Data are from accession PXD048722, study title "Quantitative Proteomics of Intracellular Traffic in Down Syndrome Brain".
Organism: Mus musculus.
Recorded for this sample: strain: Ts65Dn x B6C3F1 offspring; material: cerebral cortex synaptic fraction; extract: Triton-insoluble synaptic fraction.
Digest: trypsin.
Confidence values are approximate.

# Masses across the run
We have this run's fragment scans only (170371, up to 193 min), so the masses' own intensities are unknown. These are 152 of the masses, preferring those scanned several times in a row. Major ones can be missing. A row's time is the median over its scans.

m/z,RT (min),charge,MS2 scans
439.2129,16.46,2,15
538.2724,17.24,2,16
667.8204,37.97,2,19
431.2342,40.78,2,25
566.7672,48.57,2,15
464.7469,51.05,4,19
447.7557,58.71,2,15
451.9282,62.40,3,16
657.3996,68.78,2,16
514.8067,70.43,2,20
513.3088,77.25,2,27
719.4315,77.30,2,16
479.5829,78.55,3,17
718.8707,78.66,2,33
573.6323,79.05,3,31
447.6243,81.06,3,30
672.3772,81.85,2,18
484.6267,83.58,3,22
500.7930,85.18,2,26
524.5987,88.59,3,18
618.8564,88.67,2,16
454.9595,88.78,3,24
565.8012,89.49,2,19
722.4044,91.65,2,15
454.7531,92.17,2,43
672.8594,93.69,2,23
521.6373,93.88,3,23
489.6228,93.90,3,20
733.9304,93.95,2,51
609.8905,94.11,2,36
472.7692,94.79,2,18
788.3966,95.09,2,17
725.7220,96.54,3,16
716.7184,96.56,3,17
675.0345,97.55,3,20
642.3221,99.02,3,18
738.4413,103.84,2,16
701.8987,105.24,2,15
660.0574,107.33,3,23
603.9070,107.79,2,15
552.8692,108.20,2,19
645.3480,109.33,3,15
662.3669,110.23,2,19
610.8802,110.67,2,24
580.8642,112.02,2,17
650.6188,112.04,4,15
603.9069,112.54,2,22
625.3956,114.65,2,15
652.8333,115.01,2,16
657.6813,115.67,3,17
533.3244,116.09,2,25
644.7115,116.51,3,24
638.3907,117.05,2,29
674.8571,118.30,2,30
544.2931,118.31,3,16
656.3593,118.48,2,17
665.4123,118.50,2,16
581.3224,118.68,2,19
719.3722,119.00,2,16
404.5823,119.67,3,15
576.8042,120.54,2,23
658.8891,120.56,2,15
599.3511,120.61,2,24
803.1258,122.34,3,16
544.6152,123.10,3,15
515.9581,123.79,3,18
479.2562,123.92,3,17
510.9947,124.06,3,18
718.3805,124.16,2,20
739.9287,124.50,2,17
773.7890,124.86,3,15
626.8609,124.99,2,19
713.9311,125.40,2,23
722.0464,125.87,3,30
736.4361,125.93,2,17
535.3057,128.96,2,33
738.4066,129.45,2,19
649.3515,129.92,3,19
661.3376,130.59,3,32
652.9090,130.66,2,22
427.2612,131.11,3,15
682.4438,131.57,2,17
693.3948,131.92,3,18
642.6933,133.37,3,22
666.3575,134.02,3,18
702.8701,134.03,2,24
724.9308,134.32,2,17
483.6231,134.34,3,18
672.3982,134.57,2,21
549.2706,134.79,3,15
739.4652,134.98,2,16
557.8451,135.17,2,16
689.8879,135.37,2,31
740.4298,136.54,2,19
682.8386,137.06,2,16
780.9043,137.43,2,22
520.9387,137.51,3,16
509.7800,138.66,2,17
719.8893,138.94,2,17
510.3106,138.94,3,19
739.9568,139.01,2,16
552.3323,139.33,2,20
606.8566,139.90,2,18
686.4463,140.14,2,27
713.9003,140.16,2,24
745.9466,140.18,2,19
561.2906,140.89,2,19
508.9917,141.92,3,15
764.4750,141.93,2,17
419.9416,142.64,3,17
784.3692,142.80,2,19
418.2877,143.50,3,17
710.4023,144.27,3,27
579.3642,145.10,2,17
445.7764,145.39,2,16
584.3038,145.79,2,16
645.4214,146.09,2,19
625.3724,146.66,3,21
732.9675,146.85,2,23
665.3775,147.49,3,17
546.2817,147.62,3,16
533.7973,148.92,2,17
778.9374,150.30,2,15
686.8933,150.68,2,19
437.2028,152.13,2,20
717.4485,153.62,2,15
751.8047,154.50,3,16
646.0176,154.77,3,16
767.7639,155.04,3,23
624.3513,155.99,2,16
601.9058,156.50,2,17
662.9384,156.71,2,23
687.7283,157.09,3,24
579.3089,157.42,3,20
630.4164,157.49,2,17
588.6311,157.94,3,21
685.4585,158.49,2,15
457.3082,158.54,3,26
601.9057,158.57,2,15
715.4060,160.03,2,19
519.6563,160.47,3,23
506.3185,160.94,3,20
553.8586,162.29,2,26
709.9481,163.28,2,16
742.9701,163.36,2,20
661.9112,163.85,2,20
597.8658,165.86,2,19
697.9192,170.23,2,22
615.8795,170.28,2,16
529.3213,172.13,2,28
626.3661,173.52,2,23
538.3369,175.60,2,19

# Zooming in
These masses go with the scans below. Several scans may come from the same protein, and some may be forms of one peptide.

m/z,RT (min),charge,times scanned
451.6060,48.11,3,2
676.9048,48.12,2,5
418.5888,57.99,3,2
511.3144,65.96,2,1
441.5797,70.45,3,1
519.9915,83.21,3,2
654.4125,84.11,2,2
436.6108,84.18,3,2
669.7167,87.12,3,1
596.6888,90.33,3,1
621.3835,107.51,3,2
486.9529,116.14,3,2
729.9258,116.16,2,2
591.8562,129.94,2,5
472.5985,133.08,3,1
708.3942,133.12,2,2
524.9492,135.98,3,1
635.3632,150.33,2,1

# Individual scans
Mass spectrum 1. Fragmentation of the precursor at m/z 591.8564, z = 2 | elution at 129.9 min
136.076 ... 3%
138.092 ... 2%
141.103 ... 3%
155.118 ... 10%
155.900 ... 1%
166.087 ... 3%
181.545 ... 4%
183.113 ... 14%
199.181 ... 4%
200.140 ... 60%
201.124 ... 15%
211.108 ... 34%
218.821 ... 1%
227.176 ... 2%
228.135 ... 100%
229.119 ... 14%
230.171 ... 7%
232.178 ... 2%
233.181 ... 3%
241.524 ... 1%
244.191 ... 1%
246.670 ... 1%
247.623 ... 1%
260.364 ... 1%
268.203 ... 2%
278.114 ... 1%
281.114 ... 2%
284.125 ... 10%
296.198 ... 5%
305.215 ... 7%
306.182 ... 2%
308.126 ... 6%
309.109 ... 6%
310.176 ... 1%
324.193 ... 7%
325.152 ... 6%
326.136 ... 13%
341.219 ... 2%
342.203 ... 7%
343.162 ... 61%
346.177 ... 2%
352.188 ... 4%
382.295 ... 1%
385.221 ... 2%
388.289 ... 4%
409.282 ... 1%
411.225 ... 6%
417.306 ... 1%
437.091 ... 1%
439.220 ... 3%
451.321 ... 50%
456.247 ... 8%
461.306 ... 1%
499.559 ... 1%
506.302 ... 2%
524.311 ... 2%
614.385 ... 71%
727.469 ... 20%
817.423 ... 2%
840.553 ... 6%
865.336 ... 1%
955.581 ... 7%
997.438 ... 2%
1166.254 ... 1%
Ranked matches:
  NLDLLYK[+304.2071]: 98%
Protein: Cytoplasmic dynein 1 light intermediate chain 2 (Dync1li2, Q6PDL0)
Peak annotations:
y1 +K[+304.2071]	451.321
y2 +Y	614.385
y3 +L	727.469
y4 +L	840.553
y5 +D	955.581
b2 +NL	228.135
b3 +D	343.162
b4 +L	456.247
b2-NH3	211.108
b3-H2O	325.152
b3-NH3	326.136
b4-NH3	439.220
a2	200.140
int(LL-CO)	199.181
int(LD-CO)	201.124
int(LL)	227.176
int(LD)	229.119
int(LDL)	342.203
imm. Y	136.076
cleaved tag	305.215

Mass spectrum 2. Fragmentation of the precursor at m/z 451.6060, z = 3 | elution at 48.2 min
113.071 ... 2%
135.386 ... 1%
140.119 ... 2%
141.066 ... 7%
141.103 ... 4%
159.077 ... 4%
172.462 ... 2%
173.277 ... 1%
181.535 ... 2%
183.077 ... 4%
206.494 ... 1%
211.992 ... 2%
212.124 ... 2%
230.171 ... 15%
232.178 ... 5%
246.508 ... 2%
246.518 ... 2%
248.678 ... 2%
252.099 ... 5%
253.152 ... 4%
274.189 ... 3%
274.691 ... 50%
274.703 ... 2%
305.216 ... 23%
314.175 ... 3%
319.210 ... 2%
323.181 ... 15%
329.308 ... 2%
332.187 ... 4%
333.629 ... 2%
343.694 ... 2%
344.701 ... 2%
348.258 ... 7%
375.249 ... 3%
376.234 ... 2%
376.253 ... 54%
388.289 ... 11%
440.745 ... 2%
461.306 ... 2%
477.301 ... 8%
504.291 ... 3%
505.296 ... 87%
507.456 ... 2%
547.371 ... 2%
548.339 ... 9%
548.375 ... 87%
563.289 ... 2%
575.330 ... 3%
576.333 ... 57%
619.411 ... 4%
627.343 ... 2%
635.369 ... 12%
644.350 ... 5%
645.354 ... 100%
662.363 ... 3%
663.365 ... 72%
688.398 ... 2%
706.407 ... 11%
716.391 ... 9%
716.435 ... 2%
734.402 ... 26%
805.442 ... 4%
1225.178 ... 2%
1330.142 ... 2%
Ranked matches:
  [+304.2071]-AEAASAPK[+304.2071]: 65%
Peak annotations:
y2 +PK[+304.2071]	548.375
y2++	274.691
y3 +A	619.411
b1 +[+304.2071]-A	376.253
b2 +E	505.296
b3 +A	576.333
b5 +AS	734.402
b6 +A	805.442
b5-H2O	716.391
a1	348.258
a2	477.301
a3	548.339
a5	706.407
int(AS-H2O)	141.066
int(AS)	159.077
cleaved tag	305.216

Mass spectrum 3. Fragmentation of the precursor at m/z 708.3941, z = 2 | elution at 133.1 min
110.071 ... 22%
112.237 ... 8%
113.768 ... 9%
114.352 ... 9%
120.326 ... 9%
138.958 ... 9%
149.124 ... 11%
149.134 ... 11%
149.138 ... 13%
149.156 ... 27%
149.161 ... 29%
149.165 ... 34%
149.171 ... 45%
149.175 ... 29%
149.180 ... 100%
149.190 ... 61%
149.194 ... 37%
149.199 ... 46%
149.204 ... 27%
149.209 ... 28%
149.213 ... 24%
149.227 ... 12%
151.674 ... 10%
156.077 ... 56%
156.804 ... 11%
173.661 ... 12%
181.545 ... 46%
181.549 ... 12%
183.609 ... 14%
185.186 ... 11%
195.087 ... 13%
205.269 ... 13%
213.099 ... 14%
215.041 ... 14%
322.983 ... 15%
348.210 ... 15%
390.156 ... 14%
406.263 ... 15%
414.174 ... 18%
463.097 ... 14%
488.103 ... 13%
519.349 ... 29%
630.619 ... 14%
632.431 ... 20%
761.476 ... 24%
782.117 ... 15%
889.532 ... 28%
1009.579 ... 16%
Ranked matches:
  [+304.2071]-TLLEQLGGSGH: 99%
Protein: NLR family member X1 (Nlrx1, Q3TL44)
Peak annotations:
y1 +H	156.077
y2 +G	213.099
y5 +GGS	414.174
b1 +[+304.2071]-T	406.263
b2 +L	519.349
b3 +L	632.431
b4 +E	761.476
b5 +Q	889.532
y2-H2O	195.087
imm. H	110.071

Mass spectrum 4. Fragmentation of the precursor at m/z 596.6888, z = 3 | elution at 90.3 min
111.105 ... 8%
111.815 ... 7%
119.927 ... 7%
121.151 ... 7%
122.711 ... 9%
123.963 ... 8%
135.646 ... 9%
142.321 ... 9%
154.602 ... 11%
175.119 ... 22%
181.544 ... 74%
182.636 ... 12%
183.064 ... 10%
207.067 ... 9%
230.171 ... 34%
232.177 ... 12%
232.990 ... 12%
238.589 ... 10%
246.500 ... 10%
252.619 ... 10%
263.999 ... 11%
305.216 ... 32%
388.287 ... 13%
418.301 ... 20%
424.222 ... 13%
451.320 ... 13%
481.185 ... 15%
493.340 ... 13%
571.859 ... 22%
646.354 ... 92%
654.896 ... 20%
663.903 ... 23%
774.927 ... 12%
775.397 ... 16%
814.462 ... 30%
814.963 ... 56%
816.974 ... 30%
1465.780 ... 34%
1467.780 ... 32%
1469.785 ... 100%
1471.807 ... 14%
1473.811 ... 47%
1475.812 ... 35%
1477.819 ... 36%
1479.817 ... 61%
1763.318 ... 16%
Ranked matches:
  [+304.2071]-LYK[+304.2071]EPSISSR: 85%
Protein: T-cell activation inhibitor, mitochondrial (TCAIM, Q66JZ4)
Peak annotations:
y1 +R	175.119
y6	646.354
y7 +E	775.397
b1 +[+304.2071]-L	418.301
b4++ +YK[+304.2071]E	571.859
b6++ +PS	663.903
b6-H2O++	654.896
cleaved tag	305.216

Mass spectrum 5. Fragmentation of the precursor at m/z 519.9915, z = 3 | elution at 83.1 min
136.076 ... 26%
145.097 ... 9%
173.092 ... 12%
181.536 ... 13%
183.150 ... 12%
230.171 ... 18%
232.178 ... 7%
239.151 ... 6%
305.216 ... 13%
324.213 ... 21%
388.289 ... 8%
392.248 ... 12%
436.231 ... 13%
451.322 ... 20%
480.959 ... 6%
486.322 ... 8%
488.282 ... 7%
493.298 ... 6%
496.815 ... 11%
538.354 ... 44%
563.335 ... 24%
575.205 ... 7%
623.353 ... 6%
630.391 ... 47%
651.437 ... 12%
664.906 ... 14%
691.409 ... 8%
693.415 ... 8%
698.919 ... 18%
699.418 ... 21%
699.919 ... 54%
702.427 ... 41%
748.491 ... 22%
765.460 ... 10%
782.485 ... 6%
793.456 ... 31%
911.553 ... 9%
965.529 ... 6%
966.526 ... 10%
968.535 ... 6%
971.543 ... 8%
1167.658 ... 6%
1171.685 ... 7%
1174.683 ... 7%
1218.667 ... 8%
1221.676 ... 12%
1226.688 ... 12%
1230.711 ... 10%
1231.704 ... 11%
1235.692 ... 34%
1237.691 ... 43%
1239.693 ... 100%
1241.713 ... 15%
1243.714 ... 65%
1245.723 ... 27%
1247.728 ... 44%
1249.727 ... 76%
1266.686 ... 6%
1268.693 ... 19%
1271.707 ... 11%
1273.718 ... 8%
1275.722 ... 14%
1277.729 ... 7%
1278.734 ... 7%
Ranked matches:
  [+304.2071]-SVRYPISK[+304.2071]: 99%
Protein: Aggrecan core protein (Acan, Q61282)
Peak annotations:
y1 +K[+304.2071]	451.322
y2 +S	538.354
y3 +I	651.437
y4 +P	748.491
y5 +Y	911.553
b1 +[+304.2071]-S	392.248
b3++ +VR	324.213
b3-NH3	630.391
b4-NH3	793.456
imm. Y	136.076
cleaved tag	305.216

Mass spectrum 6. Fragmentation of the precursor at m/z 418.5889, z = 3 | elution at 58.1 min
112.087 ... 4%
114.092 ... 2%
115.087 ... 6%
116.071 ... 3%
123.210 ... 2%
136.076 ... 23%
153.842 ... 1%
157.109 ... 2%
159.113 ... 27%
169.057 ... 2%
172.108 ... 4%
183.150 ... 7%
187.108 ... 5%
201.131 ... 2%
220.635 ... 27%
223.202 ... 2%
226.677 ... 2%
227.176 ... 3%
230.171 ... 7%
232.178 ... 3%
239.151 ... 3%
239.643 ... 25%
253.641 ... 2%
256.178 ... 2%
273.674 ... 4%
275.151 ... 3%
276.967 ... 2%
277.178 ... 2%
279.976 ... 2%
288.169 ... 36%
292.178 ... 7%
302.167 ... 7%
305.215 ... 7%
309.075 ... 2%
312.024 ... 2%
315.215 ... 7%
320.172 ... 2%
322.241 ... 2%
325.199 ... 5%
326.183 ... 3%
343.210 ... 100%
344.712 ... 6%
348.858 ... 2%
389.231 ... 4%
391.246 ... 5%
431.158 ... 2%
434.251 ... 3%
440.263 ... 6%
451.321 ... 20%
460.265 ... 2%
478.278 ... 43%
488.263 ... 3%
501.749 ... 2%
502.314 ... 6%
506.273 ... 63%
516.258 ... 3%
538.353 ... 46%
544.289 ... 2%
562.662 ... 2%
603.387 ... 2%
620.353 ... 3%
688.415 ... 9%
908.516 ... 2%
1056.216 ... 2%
Relative to scan 5, the neutral mass is about 304.21 Da lighter. Shared peaks include scan 5's y1 and y2. Shifted by that mass, divided by the ion's charge: that scan's b3++ to 172.108.
Ranked matches:
  SVRYPISK[+304.2071]: 99%
Protein: Aggrecan core protein (Acan, Q61282)
Peak annotations:
y1 +K[+304.2071]	451.321
y2 +S	538.353
b2 +SV	187.108
b3 +R	343.210
b3++	172.108
b4 +Y	506.273
b4++	253.641
b5++ +P	302.167
b3-H2O	325.199
b3-NH3	326.183
b4-H2O	488.263
a2	159.113
a3	315.215
a4	478.278
int(VR)	256.178
int(RY-CO)	292.178
int(RY)	320.172
imm. R-NH3	112.087
imm. Y	136.076
cleaved tag	305.215

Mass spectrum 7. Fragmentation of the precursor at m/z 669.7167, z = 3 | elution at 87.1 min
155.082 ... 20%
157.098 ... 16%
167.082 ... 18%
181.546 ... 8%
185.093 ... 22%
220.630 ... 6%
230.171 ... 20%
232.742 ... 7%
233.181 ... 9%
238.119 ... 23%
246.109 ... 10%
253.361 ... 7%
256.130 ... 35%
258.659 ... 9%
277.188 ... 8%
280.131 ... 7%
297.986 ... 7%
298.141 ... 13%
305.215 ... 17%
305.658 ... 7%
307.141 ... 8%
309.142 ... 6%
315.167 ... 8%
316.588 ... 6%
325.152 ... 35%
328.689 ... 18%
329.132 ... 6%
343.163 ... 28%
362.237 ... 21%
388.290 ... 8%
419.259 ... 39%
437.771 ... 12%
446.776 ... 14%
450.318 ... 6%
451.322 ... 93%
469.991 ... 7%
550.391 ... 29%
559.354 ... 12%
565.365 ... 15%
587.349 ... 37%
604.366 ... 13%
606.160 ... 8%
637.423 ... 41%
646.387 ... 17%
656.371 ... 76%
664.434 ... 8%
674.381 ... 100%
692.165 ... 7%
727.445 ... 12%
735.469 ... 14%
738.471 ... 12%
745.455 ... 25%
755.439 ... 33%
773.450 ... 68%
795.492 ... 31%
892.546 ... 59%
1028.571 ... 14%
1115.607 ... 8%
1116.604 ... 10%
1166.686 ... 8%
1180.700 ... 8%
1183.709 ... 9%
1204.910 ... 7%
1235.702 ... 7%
Ranked matches:
  [+304.2071]-GGPASVPSASPGTSVK[+304.2071]: 99%
Protein: Cytoplasmic dynein 1 light intermediate chain 2 (Dync1li2, Q6PDL0)
Peak annotations:
y1 +K[+304.2071]	451.322
y2 +V	550.391
y3 +S	637.423
y4 +T	738.471
y5 +G	795.492
y6 +P	892.546
y6++	446.776
b1 +[+304.2071]-G	362.237
b2 +G	419.259
b4 +PA	587.349
b5 +S	674.381
b6 +V	773.450
b9 +PSA	1028.571
b10 +S	1115.607
y6-H2O++	437.771
b5-H2O	656.371
b6-H2O	755.439
a4	559.354
a5	646.387
a6	745.455
int(GP)	155.082
int(PS-CO)	157.098
int(PS-H2O)	167.082
int(PS)	185.093
int(PAS-H2O)	238.119
int(SAS)	246.109
int(PAS)	256.130
int(PSAS)	343.163
cleaved tag	305.215
b10 M+1	1116.604
Likely also present: [+304.2071]-GIEAVGGK[+304.2071] [z=2] - y3 565.365, b3 604.366, y4 664.434, y5 735.469

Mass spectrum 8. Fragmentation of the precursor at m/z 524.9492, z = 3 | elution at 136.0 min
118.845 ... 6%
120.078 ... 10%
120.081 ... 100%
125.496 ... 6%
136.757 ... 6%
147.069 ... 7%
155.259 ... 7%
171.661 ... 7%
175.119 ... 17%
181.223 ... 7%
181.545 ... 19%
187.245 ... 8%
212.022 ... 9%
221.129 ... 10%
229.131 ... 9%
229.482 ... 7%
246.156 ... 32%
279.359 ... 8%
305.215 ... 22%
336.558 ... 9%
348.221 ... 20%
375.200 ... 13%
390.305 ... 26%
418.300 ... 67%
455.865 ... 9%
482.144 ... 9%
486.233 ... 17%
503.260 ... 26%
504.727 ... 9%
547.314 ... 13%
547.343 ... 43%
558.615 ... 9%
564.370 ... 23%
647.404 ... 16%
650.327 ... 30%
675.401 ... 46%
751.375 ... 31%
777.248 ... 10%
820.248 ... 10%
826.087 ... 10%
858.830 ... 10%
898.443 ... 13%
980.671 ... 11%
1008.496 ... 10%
Ranked matches:
  [+304.2071]-LEQFTFQEAR: 99%
Protein: Aggrecan core protein (Acan, Q61282)
Peak annotations:
y1 +R	175.119
y2 +A	246.156
y3 +E	375.200
y4 +Q	503.260
y5 +F	650.327
y6 +T	751.375
y7 +F	898.443
b1 +[+304.2071]-L	418.300
b2 +E	547.343
b3 +Q	675.401
y2-NH3	229.131
y4-NH3	486.233
y8-H2O	1008.496
a1	390.305
a3	647.404
imm. F	120.081
cleaved tag	305.215

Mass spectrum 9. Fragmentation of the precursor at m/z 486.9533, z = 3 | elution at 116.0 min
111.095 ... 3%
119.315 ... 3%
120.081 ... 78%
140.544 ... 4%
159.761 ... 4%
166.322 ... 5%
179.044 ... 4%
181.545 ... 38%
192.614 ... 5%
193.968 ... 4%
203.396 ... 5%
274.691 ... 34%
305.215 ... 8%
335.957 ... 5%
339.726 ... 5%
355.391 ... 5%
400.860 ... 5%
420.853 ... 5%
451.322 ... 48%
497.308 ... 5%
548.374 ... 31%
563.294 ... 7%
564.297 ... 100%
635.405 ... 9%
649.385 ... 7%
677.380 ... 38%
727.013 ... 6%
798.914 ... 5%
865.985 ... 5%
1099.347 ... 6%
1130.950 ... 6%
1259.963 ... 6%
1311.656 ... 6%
Ranked matches:
  [+304.2071]-GSDLFSPK[+304.2071]: 98%
Protein: Vacuolar protein sorting-associated protein 45 (Vps45, P97390)
Peak annotations:
y1 +K[+304.2071]	451.322
y2 +P	548.374
y2++	274.691
y3 +S	635.405
b3 +[+304.2071]-GSD	564.297
b4 +L	677.380
a4	649.385
imm. F	120.081
cleaved tag	305.215

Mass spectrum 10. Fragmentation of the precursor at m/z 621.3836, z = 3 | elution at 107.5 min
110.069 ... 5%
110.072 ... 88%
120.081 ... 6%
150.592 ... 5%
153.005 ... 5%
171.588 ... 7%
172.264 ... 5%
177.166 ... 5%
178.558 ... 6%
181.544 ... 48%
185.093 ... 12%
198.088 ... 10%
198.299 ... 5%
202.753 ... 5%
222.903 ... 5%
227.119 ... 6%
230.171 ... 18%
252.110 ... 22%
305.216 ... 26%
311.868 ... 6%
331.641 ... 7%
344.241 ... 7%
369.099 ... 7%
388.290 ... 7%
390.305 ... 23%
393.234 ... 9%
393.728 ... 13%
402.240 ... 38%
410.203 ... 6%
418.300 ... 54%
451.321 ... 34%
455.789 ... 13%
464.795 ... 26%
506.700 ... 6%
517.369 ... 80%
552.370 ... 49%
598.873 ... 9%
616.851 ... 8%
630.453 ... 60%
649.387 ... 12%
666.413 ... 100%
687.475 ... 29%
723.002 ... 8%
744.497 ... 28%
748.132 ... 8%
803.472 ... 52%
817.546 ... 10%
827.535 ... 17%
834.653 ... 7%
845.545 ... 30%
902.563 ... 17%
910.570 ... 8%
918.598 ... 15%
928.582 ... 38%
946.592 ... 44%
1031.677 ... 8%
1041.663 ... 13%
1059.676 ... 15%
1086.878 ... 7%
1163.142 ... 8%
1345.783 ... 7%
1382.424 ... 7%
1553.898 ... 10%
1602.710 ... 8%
Ranked matches:
  [+304.2071]-IVLGGTTIHNTK[+304.2071]: 99%
Protein: Vacuolar protein sorting-associated protein 45 (Vps45, P97390)
Peak annotations:
y1 +K[+304.2071]	451.321
y2 +T	552.370
y3 +N	666.413
y4 +H	803.472
y4++	402.240
y9++	616.851
y10 +L	1345.783
b1 +[+304.2071]-I	418.300
b2 +V	517.369
b3 +L	630.453
b4 +G	687.475
b5 +G	744.497
b6 +T	845.545
b7 +T	946.592
b8 +I	1059.676
b9++ +H	598.873
y3-NH3	649.387
y4-H2O++	393.234
y4-NH3++	393.728
b6-H2O	827.535
b7-H2O	928.582
b8-H2O	1041.663
a1	390.305
a6	817.546
a7	918.598
a8	1031.677
int(HN)	252.110
imm. H	110.072
cleaved tag	305.216

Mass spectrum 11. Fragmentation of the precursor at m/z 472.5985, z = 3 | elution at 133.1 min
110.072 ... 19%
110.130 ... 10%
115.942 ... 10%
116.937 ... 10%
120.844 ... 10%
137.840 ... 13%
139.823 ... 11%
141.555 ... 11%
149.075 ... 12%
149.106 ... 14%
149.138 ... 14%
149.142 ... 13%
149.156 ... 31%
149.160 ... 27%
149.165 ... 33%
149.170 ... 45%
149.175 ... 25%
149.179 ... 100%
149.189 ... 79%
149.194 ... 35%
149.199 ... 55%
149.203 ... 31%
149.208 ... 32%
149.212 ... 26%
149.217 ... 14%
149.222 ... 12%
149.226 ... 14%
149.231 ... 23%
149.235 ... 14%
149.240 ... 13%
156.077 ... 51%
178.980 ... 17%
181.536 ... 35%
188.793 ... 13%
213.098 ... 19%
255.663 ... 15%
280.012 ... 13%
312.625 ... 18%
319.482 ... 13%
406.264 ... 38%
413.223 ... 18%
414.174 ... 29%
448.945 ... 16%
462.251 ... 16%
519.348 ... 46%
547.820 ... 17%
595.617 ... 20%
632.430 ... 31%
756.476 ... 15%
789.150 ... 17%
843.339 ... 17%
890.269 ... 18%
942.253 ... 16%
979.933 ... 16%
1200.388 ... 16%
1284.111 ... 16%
Same neutral mass as scan 3, at another charge and at about the same time. Shared peaks include scan 3's b1, b2, b3, y1, y2 and y5.
Ranked matches:
  [+304.2071]-TLLEQLGGSGH: 99%
Protein: NLR family member X1 (Nlrx1, Q3TL44)
Peak annotations:
y1 +H	156.077
y2 +G	213.098
y5 +GGS	414.174
b1 +[+304.2071]-T	406.264
b2 +L	519.348
b3 +L	632.430
imm. H	110.072

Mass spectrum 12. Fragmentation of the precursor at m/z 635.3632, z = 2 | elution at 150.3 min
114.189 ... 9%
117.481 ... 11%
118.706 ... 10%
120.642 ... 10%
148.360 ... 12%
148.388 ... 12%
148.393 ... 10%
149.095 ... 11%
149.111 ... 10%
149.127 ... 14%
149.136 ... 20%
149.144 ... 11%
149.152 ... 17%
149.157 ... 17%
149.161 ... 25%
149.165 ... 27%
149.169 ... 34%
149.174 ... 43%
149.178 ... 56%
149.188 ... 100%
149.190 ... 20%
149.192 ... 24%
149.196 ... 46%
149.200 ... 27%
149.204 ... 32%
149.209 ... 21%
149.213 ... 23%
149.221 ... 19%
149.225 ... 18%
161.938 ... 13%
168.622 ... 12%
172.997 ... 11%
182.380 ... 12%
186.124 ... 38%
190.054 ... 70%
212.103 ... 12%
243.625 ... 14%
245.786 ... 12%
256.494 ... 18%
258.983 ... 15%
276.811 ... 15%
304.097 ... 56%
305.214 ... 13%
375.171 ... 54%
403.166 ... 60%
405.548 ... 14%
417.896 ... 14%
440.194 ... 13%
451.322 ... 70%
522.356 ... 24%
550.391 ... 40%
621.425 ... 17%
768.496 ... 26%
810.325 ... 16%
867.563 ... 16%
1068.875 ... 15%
Ranked matches:
  [+42.0106]-M[+15.9949]NVVFAVK[+304.2071]: 99%
Protein: Vacuolar protein sorting-associated protein 45 (Vps45, P97390)
Peak annotations:
y1 +K[+304.2071]	451.322
y2 +V	550.391
y3 +A	621.425
y4 +F	768.496
y5 +V	867.563
b1 +[+42.0106]-M[+15.9949]	190.054
b2 +N	304.097
b3 +V	403.166
a3	375.171
cleaved tag	305.214

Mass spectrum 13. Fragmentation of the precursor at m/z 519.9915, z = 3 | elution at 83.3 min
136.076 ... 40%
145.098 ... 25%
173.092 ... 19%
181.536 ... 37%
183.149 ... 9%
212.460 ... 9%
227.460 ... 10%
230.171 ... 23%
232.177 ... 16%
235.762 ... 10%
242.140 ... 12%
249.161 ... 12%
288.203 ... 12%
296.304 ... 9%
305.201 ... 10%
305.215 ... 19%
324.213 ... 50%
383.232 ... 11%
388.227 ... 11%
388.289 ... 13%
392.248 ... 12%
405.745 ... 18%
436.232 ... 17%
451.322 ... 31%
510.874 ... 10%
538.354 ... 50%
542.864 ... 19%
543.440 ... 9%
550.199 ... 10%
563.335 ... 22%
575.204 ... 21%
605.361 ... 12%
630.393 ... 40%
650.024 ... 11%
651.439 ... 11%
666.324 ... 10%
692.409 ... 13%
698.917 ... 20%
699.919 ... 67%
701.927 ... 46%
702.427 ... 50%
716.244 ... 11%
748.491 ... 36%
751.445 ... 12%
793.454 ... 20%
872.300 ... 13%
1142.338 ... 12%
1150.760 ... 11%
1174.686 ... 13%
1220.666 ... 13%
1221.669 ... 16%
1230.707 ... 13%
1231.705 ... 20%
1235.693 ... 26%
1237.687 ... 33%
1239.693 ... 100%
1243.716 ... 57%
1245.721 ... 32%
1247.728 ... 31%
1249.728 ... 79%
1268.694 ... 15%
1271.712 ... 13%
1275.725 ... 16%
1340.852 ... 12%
Same precursor as scan 5 and at about the same time. Shared peaks include that scan's b1, b3++, y1, y2, y3 and y4.
Ranked matches:
  [+304.2071]-SVRYPISK[+304.2071]: 99%
Protein: Aggrecan core protein (Acan, Q61282)
Peak annotations:
y1 +K[+304.2071]	451.322
y2 +S	538.354
y3 +I	651.439
y4 +P	748.491
b1 +[+304.2071]-S	392.248
b3++ +VR	324.213
b4++ +Y	405.745
b3-NH3	630.393
b4-NH3	793.454
imm. Y	136.076
cleaved tag	305.215

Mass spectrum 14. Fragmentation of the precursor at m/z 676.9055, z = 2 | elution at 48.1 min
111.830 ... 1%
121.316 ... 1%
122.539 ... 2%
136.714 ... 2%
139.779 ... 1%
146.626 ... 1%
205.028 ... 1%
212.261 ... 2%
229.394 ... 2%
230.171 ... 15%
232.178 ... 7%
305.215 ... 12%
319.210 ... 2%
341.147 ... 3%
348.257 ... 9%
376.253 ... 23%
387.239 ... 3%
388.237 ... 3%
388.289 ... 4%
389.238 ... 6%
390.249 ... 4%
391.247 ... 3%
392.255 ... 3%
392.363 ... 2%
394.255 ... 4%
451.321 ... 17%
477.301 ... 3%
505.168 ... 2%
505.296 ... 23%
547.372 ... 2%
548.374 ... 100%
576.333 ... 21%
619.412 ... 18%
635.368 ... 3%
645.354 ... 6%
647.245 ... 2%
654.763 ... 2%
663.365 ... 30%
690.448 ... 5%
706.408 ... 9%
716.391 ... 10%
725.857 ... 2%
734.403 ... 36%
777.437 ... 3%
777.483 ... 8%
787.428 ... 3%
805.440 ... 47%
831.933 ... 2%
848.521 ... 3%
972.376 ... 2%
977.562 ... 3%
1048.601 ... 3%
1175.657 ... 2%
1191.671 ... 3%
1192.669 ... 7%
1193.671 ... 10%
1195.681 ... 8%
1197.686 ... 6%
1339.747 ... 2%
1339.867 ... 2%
Ranked matches:
  [+304.2071]-AEAASAPK[+304.2071]: 75%
Peak annotations:
y1 +K[+304.2071]	451.321
y2 +P	548.374
y3 +A	619.412
y5 +AS	777.483
y6 +A	848.521
y7 +E	977.562
b1 +[+304.2071]-A	376.253
b2 +E	505.296
b3 +A	576.333
b5 +AS	734.403
b6 +A	805.440
b5-H2O	716.391
b6-H2O	787.428
a1	348.257
a2	477.301
a5	706.408
cleaved tag	305.215

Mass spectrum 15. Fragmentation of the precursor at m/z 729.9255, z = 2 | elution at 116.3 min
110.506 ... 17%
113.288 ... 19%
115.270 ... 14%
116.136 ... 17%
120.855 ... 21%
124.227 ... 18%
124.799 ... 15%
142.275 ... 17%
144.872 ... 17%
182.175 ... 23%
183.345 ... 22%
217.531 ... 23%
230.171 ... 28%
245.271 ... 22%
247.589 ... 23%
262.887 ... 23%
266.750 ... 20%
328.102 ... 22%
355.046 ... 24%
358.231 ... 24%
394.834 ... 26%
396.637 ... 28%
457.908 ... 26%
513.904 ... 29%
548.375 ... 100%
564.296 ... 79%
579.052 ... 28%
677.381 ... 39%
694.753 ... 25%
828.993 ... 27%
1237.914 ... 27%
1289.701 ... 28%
Same neutral mass as scan 9, at another charge and at about the same time. The peaks in common include scan 9's b3, b4 and y2.
Ranked matches:
  [+304.2071]-GSDLFSPK[+304.2071]: 90%
Protein: Vacuolar protein sorting-associated protein 45 (Vps45, P97390)
Peak annotations:
y2 +PK[+304.2071]	548.375
b3 +[+304.2071]-GSD	564.296
b4 +L	677.381

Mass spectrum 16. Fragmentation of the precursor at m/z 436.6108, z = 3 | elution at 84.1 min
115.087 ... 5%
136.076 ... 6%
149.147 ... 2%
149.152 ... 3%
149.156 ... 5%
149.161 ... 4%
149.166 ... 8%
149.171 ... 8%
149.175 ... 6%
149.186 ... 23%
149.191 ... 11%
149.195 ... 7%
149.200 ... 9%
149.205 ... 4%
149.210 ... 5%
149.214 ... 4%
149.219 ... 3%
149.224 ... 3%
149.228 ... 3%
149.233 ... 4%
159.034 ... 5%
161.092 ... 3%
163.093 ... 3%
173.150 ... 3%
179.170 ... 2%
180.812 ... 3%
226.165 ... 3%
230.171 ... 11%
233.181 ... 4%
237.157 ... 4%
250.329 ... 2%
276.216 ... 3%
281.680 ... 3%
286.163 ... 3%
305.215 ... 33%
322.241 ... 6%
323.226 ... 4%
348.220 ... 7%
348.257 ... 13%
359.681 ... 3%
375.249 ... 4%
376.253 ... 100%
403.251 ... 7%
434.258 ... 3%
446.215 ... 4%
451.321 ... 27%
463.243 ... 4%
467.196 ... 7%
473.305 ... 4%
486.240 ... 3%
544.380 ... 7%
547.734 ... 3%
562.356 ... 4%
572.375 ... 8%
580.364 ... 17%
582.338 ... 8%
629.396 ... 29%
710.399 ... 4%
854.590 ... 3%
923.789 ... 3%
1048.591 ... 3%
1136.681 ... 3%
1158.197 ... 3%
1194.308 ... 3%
Ranked matches:
  [+304.2071]-APVGVEK[+304.2071]: 98%
Protein: Cytoplasmic dynein 1 light intermediate chain 2 (Dync1li2, Q6PDL0)
Peak annotations:
y1 +K[+304.2071]	451.321
y1++	226.165
y2 +E	580.364
b1 +[+304.2071]-A	376.253
b2 +P	473.305
b3 +V	572.375
b4 +G	629.396
y2-H2O	562.356
y2-H2O++	281.680
a1	348.257
a3	544.380
cleaved tag	305.215

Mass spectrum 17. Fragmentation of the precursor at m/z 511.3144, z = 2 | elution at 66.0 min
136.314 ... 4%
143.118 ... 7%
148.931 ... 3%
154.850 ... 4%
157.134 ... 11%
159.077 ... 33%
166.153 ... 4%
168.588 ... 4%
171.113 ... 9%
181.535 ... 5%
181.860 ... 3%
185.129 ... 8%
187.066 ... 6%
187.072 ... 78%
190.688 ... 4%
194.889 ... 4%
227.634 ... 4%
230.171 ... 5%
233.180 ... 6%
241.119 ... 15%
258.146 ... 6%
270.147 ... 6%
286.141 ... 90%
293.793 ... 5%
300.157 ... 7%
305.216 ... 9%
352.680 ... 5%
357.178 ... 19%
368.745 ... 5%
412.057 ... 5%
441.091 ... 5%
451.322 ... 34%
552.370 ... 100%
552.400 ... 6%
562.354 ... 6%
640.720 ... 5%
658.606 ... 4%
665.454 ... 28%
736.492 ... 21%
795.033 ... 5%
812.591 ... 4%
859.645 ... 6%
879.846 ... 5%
Ranked matches:
  DAVAITK[+304.2071]: 95%
Protein: Vacuolar protein sorting-associated protein 45 (Vps45, P97390)
Peak annotations:
y1 +K[+304.2071]	451.322
y2 +T	552.370
y3 +I	665.454
y4 +A	736.492
y4++	368.745
b2 +DA	187.072
b3 +V	286.141
b4 +A	357.178
a2	159.077
a3	258.146
int(AV-CO)	143.118
int(AI-CO)	157.134
int(AV)	171.113
int(AI)	185.129
cleaved tag	305.216

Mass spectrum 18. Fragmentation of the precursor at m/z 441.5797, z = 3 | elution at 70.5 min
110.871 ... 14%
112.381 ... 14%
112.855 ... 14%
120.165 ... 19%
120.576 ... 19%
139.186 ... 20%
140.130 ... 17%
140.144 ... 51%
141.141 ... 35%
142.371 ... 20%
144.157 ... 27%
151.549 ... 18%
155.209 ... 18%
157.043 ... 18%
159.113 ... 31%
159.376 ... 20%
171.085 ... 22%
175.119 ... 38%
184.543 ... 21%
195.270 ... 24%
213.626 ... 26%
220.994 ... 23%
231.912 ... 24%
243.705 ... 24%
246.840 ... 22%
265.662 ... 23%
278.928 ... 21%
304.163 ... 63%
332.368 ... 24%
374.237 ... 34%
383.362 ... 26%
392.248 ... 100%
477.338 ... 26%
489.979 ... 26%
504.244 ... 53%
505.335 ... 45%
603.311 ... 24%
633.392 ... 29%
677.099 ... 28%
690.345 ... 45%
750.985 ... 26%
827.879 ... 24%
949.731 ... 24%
Ranked matches:
  [+304.2071]-SLQSVAEER: 99%
Protein: Large ribosomal subunit protein eL15 (Rpl15, Q9CZM2)
Peak annotations:
y1 +R	175.119
y2 +E	304.163
y4 +AE	504.244
y5 +V	603.311
y6 +S	690.345
b1 +[+304.2071]-S	392.248
b2 +L	505.335
b3 +Q	633.392
a2	477.338

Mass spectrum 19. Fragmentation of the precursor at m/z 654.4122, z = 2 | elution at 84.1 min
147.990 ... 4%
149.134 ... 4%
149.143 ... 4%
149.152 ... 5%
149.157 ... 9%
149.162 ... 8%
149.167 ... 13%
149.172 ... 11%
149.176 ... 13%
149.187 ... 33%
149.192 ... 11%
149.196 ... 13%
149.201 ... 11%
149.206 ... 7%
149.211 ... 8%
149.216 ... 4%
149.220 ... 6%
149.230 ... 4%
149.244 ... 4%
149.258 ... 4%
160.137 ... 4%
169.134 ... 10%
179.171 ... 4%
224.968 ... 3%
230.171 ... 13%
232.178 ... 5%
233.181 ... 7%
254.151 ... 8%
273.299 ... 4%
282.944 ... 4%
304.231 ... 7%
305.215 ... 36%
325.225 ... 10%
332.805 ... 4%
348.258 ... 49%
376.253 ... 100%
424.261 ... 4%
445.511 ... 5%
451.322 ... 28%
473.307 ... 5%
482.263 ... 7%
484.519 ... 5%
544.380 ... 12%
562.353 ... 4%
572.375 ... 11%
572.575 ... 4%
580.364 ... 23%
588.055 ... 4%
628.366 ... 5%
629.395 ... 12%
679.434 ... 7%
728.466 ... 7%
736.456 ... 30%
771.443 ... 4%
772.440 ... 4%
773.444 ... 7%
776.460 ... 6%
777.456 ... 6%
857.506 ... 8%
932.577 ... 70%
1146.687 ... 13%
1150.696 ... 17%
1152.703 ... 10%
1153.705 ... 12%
The same neutral mass as scan 16, at another charge and at about the same time. Shared peaks include scan 16's b1, b2, b3, b4, y1 and y2.
Ranked matches:
  [+304.2071]-APVGVEK[+304.2071]: 99%
Protein: Cytoplasmic dynein 1 light intermediate chain 2 (Dync1li2, Q6PDL0)
Peak annotations:
y1 +K[+304.2071]	451.322
y2 +E	580.364
y3 +V	679.434
y4 +G	736.456
y6 +PV	932.577
b1 +[+304.2071]-A	376.253
b2 +P	473.307
b3 +V	572.375
b4 +G	629.395
b5 +V	728.466
b6 +E	857.506
y2-H2O	562.353
a1	348.258
a3	544.380
int(PVG)	254.151
int(PVGVE)	482.263
cleaved tag	305.215

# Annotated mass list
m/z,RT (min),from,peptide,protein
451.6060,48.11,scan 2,[+304.2071]-AEAASAPK[+304.2071] (uncertain),-
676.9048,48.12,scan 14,[+304.2071]-AEAASAPK[+304.2071] (uncertain),-
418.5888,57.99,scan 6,SVRYPISK[+304.2071],Acan
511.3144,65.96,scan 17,DAVAITK[+304.2071],Vps45
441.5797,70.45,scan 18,[+304.2071]-SLQSVAEER,Rpl15
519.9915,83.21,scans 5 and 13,[+304.2071]-SVRYPISK[+304.2071],Acan
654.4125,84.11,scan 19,[+304.2071]-APVGVEK[+304.2071],Dync1li2
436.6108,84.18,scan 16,[+304.2071]-APVGVEK[+304.2071],Dync1li2
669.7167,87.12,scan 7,[+304.2071]-GGPASVPSASPGTSVK[+304.2071],Dync1li2
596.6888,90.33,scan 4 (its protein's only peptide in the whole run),[+304.2071]-LYK[+304.2071]EPSISSR,TCAIM (rests on one peptide)
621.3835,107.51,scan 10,[+304.2071]-IVLGGTTIHNTK[+304.2071],Vps45
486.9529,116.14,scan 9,[+304.2071]-GSDLFSPK[+304.2071],Vps45
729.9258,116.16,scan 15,[+304.2071]-GSDLFSPK[+304.2071],Vps45
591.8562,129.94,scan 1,NLDLLYK[+304.2071],Dync1li2
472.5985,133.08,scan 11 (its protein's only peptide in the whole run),[+304.2071]-TLLEQLGGSGH,Nlrx1 (rests on one peptide)
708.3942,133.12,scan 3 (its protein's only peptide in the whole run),[+304.2071]-TLLEQLGGSGH,Nlrx1 (rests on one peptide)
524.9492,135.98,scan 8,[+304.2071]-LEQFTFQEAR,Acan
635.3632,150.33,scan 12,[+42.0106]-M[+15.9949]NVVFAVK[+304.2071],Vps45

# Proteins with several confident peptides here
- Scans 1, 7, 16 and 19: 3 peptides of Cytoplasmic dynein 1 light intermediate chain 2 (Dync1li2, Q6PDL0). These scans cover residues 2-8, 279-285 and 398-413 of its 492 residues.
- Scans 5, 6, 8 and 13: 2 peptides of Aggrecan core protein (Acan, Q61282). These scans cover residues 306-313 and 595-604 of its 2132 residues.
- Scans 9, 10, 12, 15 and 17: 4 peptides of Vacuolar protein sorting-associated protein 45 (Vps45, P97390). These scans cover residues 1-8, 436-450 and 530-541 of its 570 residues.